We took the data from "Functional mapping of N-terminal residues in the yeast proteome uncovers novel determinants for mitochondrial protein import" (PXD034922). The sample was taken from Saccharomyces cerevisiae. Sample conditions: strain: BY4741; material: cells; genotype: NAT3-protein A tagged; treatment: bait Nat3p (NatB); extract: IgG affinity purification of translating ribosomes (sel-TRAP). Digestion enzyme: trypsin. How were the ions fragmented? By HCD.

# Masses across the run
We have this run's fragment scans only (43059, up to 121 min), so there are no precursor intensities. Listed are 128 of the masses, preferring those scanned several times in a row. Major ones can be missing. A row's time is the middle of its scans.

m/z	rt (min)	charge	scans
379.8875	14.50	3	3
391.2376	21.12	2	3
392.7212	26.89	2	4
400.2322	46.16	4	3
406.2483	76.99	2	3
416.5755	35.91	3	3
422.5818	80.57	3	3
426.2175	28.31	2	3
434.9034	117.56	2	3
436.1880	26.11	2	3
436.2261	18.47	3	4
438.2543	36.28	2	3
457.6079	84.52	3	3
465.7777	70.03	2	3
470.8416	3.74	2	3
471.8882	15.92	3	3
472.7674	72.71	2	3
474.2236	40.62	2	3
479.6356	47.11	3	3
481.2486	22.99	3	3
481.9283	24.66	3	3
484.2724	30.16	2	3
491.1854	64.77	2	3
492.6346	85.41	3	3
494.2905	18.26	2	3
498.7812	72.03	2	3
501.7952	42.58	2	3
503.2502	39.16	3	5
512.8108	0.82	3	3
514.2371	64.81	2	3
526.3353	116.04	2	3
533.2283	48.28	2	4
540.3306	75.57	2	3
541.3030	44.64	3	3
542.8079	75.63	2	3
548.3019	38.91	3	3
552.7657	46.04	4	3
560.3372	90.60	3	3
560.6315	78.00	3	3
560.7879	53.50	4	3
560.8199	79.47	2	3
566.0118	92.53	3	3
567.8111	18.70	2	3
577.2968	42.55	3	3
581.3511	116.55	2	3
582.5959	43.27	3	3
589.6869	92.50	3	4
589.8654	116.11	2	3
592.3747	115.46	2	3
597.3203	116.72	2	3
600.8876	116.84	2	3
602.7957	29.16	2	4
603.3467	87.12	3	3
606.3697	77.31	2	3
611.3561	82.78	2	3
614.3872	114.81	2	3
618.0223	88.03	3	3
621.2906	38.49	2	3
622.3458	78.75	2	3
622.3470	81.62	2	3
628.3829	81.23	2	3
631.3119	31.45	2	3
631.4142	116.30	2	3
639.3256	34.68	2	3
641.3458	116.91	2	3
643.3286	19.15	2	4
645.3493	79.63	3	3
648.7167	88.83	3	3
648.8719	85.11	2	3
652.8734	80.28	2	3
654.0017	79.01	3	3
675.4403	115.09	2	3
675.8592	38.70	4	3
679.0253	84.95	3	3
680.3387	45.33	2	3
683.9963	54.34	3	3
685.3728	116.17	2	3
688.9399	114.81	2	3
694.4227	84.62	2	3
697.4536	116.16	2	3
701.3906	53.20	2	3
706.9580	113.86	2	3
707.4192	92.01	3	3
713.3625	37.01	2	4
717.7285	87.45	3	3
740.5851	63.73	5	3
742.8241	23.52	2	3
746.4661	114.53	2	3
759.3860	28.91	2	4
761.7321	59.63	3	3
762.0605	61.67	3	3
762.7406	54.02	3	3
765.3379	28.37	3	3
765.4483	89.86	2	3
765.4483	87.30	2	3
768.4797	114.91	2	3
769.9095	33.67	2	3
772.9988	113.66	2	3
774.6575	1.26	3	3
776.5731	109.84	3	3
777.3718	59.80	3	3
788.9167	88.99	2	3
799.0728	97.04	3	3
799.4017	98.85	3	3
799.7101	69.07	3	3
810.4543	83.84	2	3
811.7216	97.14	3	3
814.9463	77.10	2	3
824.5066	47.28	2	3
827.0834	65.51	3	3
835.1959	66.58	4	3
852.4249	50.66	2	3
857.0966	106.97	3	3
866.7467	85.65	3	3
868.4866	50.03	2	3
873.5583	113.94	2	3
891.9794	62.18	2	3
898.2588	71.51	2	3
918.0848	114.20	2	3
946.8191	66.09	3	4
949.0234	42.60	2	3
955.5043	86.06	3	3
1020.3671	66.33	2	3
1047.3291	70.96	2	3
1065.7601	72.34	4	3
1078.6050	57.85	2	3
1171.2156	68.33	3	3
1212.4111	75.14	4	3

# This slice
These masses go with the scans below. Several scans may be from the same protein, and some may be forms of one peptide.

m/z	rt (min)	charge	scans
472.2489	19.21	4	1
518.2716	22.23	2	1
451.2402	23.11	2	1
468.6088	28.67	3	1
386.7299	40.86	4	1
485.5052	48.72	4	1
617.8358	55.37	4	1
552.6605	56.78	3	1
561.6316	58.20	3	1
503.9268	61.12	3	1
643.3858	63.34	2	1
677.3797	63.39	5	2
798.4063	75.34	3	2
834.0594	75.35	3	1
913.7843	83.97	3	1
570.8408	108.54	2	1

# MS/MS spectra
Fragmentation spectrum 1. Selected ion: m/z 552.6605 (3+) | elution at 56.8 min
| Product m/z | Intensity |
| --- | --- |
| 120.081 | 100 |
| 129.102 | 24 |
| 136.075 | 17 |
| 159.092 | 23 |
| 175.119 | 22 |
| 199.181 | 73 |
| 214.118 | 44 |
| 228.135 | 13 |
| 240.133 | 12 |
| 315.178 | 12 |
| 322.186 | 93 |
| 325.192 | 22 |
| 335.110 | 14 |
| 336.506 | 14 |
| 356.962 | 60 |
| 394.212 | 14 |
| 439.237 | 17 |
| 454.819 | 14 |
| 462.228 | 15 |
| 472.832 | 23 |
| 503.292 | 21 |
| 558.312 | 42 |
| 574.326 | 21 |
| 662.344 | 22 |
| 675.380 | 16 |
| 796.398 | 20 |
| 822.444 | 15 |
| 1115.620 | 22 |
Explained peaks: 120.081 = immonium F, 159.092 = immonium W, 175.119 = y1, 199.181 = a2, 315.178 = int. WK, 503.292 = y4, 558.312 = y10^2, 574.326 = y5, 675.380 = y6, 822.444 = y7, 1115.620 = y10
Plausible peptides:
1. LIWKPPVFTASQLR [90%]

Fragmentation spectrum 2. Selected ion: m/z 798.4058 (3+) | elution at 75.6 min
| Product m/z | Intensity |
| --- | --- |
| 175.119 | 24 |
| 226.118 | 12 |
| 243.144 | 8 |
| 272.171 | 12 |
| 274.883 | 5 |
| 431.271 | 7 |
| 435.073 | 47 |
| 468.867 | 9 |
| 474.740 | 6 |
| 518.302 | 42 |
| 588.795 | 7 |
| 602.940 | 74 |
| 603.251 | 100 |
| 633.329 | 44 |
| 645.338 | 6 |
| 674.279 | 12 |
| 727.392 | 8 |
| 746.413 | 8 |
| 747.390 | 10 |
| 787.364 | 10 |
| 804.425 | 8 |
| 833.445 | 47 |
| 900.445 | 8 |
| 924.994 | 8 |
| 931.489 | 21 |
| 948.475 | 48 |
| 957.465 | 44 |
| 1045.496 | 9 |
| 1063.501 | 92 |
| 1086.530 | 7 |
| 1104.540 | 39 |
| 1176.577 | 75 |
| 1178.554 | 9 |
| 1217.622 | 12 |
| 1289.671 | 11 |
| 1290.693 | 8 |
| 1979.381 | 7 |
Explained peaks: 175.119 = y1, 243.144 = int. NK, 431.271 = y3, 474.740 = y8^2, 518.302 = y4, 588.795 = y10^2, 633.329 = y5, 645.338 = y11^2, 674.279 = b5, 746.413 = y6, 747.390 = y13^2, 787.364 = b6, 833.445 = y7, 900.445 = b7, 924.994 = y16^2, 948.475 = y8, 957.465 = b8, 1045.496 = y9-H2O, 1063.501 = y9, 1086.530 = b9-H2O, 1104.540 = b9, 1176.577 = y10, 1217.622 = b10, 1289.671 = y11
Plausible peptides:
1. (ac)-MNKEELLGFLLDDSIDSQKR [99%]

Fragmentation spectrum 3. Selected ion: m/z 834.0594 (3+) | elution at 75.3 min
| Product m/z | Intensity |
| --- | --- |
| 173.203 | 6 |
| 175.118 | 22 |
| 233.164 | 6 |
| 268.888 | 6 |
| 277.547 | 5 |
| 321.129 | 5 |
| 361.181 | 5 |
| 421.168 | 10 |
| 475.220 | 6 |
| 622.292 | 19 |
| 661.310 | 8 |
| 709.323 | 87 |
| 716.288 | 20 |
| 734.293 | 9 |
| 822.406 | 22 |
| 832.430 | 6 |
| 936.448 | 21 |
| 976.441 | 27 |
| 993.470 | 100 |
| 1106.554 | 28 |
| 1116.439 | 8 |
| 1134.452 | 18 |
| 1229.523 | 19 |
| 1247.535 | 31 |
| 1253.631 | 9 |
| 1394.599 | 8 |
Explained peaks: 175.118 = y1, 361.181 = y3, 421.168 = b4, 475.220 = y4, 622.292 = y5, 709.323 = y6, 716.288 = b7-H2O, 734.293 = b7, 822.406 = y7, 936.448 = y8, 976.441 = y9-NH3, 993.470 = y9, 1106.554 = y10, 1116.439 = b11-H2O, 1134.452 = b11, 1229.523 = b12-H2O, 1247.535 = b12, 1253.631 = y11, 1394.599 = b13
Plausible peptides:
1. FGDTPSEPSDTLFLGNLSFNADR [99%]

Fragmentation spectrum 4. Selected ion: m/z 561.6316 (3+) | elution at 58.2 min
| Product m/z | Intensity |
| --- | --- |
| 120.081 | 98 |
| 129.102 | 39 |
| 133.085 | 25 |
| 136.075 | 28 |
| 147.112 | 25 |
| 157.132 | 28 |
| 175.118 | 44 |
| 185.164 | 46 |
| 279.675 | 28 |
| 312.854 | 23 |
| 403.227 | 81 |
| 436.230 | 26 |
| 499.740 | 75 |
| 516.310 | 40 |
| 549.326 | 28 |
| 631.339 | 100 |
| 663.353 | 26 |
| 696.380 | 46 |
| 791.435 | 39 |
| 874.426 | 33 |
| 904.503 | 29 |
Explained peaks: 120.081 = immonium F, 175.118 = y1, 403.227 = y3, 436.230 = b4, 516.310 = y4, 631.339 = y5, 696.380 = b6, 874.426 = y7
Plausible peptides:
1. GQHIIFLNEDILDR [99%]

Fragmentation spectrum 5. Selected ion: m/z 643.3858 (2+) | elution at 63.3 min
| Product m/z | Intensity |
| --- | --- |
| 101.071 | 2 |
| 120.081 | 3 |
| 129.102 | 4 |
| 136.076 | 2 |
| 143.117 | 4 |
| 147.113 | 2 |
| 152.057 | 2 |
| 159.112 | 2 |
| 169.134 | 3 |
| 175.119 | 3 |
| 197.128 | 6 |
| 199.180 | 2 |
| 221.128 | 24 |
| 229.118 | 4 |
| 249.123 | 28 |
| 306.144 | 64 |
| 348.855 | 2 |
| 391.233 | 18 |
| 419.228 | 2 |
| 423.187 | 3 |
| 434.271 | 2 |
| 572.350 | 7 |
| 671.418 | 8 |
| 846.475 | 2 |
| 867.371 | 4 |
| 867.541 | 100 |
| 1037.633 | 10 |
Explained peaks: 120.081 = immonium F, 169.134 = int. PV-CO, 175.119 = y1, 197.128 = int. PV, 221.128 = a2, 249.123 = b2, 306.144 = b3, 391.233 = a4, 419.228 = b4, 434.271 = y8^2, 572.350 = y5, 671.418 = y6, 867.541 = y8
Plausible peptides:
1. TFGIPVVVAINR [99%]

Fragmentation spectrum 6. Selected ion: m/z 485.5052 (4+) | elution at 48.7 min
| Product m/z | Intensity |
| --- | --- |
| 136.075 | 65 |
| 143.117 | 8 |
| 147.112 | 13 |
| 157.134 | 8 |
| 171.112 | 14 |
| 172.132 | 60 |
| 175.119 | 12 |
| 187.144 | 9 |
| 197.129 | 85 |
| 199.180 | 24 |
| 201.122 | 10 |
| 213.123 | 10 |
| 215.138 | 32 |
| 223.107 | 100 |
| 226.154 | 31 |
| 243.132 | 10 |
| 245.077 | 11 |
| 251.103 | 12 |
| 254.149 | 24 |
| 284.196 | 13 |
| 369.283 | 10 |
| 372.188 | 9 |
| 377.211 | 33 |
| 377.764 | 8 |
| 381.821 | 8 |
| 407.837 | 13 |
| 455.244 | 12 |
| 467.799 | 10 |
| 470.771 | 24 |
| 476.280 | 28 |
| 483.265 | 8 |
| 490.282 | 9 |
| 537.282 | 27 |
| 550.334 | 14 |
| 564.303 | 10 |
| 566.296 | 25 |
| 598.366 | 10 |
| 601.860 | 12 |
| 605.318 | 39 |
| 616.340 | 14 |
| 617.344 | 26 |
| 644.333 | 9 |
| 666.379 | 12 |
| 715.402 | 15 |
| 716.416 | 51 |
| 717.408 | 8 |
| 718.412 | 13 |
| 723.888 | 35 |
Explained peaks: 136.075 = immonium Y, 175.119 = y1, 215.138 = a2, 243.132 = b2, 377.211 = y3, 476.280 = y4, 537.282 = y13^3, 566.296 = y14^3, 601.860 = y10^2, 605.318 = y5, 666.379 = y11^2, 718.412 = y6, 723.888 = y12^2
Plausible peptides:
1. ELSYDELKDKLEVTTR [99%]

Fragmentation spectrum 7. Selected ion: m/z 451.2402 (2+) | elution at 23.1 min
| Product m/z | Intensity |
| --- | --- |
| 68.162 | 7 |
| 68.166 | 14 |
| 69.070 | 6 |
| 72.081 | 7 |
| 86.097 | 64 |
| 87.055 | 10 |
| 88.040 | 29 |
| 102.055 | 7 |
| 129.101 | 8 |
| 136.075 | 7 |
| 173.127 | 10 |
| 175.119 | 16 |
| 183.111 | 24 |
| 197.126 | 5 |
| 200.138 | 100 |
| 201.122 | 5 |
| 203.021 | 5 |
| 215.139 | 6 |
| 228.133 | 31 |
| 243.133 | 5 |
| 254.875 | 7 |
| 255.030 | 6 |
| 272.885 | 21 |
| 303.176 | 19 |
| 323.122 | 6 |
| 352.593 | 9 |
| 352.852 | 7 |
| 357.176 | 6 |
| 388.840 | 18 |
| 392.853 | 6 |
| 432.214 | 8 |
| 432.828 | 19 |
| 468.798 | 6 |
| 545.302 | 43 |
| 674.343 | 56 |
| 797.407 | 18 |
Explained peaks: 86.097 = immonium L/I, 87.055 = a1, 102.055 = immonium E, 175.119 = y1, 200.138 = a2, 215.139 = int. LE-CO, 228.133 = b2, 243.133 = int. LE, 303.176 = y2, 357.176 = b3, 432.214 = y3, 545.302 = y4, 674.343 = y5
Plausible peptides:
1. NLELEQR [99%]

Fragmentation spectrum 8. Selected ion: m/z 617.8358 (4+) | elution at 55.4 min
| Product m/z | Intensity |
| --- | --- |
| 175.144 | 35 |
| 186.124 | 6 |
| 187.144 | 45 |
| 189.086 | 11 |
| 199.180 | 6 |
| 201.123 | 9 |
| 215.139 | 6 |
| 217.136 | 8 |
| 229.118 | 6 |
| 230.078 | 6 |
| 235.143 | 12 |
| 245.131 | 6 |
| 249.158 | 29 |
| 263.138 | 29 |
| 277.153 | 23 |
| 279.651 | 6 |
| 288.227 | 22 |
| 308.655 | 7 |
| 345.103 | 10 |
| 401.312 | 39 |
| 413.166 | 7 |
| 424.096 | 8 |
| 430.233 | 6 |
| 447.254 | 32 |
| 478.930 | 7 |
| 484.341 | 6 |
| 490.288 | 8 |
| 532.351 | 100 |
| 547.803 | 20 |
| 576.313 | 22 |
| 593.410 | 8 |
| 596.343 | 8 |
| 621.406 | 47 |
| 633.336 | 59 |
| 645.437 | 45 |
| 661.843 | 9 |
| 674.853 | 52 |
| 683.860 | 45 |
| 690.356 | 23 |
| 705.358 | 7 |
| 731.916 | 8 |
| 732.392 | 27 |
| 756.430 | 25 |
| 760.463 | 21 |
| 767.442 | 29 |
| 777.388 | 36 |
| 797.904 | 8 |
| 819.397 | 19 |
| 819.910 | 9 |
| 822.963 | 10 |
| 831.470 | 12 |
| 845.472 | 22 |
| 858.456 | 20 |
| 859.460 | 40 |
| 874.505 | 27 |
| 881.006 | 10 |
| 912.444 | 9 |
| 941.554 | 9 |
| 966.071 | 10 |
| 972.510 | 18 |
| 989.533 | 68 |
Explained peaks: 189.086 = b2, 596.343 = y11^2, 731.916 = y14^2, 732.392 = b22^3, 756.430 = y7, 767.442 = y15^2, 822.963 = y16-NH3^2, 831.470 = y16^2, 881.006 = y17^2, 941.554 = y9, 966.071 = y19^2
Plausible peptides:
1. STTTM(ox)GLVQALSAHLGKPSIANVR [90%]

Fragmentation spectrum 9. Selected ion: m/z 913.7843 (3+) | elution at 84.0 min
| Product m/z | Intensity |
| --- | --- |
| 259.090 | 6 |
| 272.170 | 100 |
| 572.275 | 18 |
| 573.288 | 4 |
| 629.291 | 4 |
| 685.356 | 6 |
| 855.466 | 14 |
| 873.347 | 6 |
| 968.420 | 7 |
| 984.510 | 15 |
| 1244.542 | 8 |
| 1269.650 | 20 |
Explained peaks: 259.090 = int. EE, 272.170 = y2, 572.275 = y6, 629.291 = b6, 685.356 = y7, 855.466 = y9, 873.347 = b8, 968.420 = b9-H2O, 984.510 = y10, 1244.542 = b11, 1269.650 = y13
Plausible peptides:
1. QTEAAQEDIEELLN(deam)GLEGIIGGADPR [90%]

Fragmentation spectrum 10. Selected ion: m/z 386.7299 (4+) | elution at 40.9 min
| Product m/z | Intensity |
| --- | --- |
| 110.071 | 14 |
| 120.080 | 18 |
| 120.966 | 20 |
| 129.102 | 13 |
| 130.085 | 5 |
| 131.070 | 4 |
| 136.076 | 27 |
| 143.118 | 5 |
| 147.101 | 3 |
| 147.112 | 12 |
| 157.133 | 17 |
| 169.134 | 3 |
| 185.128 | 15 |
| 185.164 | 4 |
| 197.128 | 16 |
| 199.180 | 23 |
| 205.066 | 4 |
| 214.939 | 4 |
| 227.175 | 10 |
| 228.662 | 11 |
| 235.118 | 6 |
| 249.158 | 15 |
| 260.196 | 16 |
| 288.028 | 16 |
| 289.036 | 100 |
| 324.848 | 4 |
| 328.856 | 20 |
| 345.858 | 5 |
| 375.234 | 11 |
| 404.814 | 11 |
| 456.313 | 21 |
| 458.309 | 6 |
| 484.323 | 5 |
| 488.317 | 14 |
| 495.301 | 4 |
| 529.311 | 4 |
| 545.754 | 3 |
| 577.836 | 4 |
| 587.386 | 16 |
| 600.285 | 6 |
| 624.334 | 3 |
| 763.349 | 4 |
Explained peaks: 110.071 = immonium H, 129.102 = y1-H2O, 130.085 = y1-NH3, 136.076 = immonium Y, 147.112 = y1, 199.180 = a2, 227.175 = b2, 228.662 = y4^2, 260.196 = y2, 456.313 = y4, 529.311 = y9^2, 577.836 = y10^2, 600.285 = int. PHVEH
Plausible peptides:
1. LIYPHVEHVPVLK [99%]

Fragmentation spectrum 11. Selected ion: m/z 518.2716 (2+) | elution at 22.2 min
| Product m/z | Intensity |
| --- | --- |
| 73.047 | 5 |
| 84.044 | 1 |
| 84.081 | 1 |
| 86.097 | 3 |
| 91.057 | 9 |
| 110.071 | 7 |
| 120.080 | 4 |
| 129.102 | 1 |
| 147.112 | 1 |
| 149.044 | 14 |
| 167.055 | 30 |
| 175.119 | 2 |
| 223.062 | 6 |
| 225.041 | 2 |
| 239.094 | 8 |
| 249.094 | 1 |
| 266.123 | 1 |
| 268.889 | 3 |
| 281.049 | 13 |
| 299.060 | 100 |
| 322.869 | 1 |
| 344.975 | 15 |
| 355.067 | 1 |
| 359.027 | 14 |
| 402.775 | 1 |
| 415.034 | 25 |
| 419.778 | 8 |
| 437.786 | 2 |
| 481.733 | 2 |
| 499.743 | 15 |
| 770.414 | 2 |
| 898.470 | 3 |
Explained peaks: 84.044 = immonium Q-NH3, 86.097 = immonium L/I, 110.071 = immonium H, 175.119 = y1, 249.094 = b2-NH3, 266.123 = b2, 770.414 = y6, 898.470 = y7
Plausible peptides:
1. HQYGVYIR [90%]

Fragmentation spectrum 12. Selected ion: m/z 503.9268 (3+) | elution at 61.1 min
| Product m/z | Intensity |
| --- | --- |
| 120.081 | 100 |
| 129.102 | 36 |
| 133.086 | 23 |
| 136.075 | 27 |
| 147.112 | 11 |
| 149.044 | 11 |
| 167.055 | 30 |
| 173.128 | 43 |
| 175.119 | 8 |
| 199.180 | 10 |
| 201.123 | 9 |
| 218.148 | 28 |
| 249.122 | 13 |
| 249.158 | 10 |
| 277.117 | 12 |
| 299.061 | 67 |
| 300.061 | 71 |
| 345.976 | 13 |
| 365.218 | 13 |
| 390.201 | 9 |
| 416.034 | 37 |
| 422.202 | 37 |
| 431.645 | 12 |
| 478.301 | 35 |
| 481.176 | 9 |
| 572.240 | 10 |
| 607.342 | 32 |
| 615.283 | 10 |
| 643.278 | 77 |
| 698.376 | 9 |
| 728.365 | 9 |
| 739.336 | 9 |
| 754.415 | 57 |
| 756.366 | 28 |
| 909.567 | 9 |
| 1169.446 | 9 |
Explained peaks: 120.081 = immonium F, 129.102 = y1-H2O, 147.112 = y1, 201.123 = y2-NH3, 218.148 = y2, 249.122 = int. FE-CO, 277.117 = int. FE, 365.218 = y3, 390.201 = int. IFE, 478.301 = y4, 572.240 = b5, 607.342 = y5, 615.283 = a6, 643.278 = b6, 728.365 = a7, 739.336 = b7-NH3, 754.415 = y6, 756.366 = b7
Plausible peptides:
1. NADRDAIFELFAK [99%]

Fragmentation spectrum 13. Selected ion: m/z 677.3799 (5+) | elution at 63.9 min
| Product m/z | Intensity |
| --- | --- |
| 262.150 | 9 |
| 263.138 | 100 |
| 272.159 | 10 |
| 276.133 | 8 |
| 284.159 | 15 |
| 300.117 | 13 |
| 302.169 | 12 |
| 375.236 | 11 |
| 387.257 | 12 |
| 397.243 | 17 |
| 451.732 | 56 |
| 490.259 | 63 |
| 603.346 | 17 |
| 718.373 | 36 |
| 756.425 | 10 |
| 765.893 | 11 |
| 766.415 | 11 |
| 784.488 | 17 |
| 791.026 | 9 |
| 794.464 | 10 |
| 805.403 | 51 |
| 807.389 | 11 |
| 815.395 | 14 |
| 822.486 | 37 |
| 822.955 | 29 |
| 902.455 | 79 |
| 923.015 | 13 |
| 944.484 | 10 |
Explained peaks: 262.150 = y2, 276.133 = b2, 284.159 = int. SPV, 300.117 = int. PSD, 375.236 = y3, 451.732 = y8^2, 490.259 = y4, 603.346 = y5, 718.373 = y6, 805.403 = y7, 902.455 = y8
Plausible peptides:
1. QFVESEKLPVIKPLPLHLESPVPSDIDISR [90%]

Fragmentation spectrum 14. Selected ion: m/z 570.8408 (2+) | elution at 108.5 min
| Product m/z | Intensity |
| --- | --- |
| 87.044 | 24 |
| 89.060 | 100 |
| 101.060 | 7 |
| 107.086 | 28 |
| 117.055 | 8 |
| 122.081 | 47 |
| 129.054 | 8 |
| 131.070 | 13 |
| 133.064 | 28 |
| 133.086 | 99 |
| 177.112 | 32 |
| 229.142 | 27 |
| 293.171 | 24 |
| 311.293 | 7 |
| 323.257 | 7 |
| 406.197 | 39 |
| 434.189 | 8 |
Explained peaks: no ion series assigned
Plausible peptides: unassigned

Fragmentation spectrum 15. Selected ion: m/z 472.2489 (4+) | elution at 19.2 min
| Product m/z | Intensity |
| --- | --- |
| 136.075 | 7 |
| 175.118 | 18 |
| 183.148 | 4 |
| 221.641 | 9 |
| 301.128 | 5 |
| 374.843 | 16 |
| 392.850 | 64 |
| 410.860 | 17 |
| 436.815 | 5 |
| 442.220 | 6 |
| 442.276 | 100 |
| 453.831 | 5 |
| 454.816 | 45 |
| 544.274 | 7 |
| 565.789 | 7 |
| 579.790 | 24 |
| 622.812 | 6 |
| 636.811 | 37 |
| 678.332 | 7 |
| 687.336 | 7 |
Explained peaks: 175.118 = y1, 221.641 = y4^2, 442.276 = y4, 544.274 = b12^2, 579.790 = b13^2, 636.811 = b14^2, 678.332 = b15-H2O^2, 687.336 = b15^2
Plausible peptides:
1. GGRGGFR(me)PSGSGANTAPLGR [15%]
2. GGR(me)GGFRPSGSGANTAPLGR [15%]
3. another sequence or form [70%]

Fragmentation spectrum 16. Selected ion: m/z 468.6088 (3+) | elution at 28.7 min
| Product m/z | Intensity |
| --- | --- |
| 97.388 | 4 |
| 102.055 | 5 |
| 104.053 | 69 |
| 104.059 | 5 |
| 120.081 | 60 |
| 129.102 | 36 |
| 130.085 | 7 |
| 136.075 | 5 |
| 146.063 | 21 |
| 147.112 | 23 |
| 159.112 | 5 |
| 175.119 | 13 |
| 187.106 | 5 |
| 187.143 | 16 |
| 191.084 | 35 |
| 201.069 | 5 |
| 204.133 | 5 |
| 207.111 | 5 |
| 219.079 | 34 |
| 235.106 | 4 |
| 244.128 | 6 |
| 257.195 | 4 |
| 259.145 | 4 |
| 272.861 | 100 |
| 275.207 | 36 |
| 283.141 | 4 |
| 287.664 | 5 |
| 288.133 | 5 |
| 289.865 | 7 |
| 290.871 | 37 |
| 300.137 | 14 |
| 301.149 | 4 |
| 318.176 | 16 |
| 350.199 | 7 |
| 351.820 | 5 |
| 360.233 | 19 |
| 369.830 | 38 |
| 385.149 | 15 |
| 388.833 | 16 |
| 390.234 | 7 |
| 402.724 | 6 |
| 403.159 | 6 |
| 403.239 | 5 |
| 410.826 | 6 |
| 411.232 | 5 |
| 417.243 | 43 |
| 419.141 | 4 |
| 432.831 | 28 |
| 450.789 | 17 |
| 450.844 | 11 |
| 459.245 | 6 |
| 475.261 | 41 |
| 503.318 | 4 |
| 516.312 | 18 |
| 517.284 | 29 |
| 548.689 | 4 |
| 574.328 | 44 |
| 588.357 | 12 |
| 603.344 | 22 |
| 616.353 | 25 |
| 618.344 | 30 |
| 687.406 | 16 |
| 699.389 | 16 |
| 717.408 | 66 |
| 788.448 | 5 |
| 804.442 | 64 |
Explained peaks: 120.081 = immonium F, 175.119 = y1, 259.145 = b4^2, 287.664 = y5^2, 301.149 = int. N(deam)GK, 350.199 = b6-H2O^2, 360.233 = y3, 403.239 = b3, 475.261 = y4, 517.284 = b4, 574.328 = y5, 588.357 = a5, 616.353 = b5, 687.406 = y6, 699.389 = b6-H2O, 717.408 = b6, 788.448 = y7
Plausible peptides:
1. RFVNVTLVN(deam)GKR [99%]

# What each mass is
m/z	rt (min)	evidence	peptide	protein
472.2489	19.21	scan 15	GGRGGFR(me)PSGSGANTAPLGR (only a guess)	NSR1, if the peptide is right
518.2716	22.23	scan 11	HQYGVYIR	MNN11
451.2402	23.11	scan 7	NLELEQR	YKL023W
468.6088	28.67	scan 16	RFVNVTLVN(deam)GKR	RPS30A
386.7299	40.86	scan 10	LIYPHVEHVPVLK	MNN11
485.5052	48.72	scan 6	ELSYDELKDKLEVTTR	YKL023W
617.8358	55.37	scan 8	STTTM(ox)GLVQALSAHLGKPSIANVR	MIS1
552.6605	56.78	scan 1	LIWKPPVFTASQLR	ESA1
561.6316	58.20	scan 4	GQHIIFLNEDILDR	ESA1
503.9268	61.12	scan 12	NADRDAIFELFAK	NSR1
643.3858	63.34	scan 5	TFGIPVVVAINR	MIS1
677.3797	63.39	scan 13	QFVESEKLPVIKPLPLHLESPVPSDIDISR	MIS1
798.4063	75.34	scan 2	(ac)-MNKEELLGFLLDDSIDSQKR	YKL023W
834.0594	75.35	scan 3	FGDTPSEPSDTLFLGNLSFNADR	NSR1
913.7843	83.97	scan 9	QTEAAQEDIEELLN(deam)GLEGIIGGADPR	YKL023W
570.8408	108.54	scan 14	unknown	-

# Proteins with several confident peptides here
- Scans 1 and 4: 2 peptides of Histone acetyltransferase ESA1 (ESA1, Q08649). These scans cover residues 399-412 and 429-442 of its 445 residues.
- Scans 2, 6, 7 and 9: 4 peptides of Uncharacterized protein YKL023W (YKL023W, P36103). These scans cover residues 1-20, 59-84, 153-168 and 188-194 of its 277 residues.
- Scans 3 and 12: 2 peptides of Nuclear localization sequence-binding protein (NSR1, P27476). These scans cover residues 258-289 of its 414 residues. Scan 15 may belong here too.
- Scans 5, 8 and 13: 3 peptides of C-1-tetrahydrofolate synthase, mitochondrial (MIS1, P09440). These scans cover residues 323-352, 415-438 and 788-799 of its 975 residues.
- Scans 10 and 11: 2 peptides of Probable alpha-1,6-mannosyltransferase MNN11 (MNN11, P46985). These scans cover residues 83-95 and 190-197 of its 422 residues.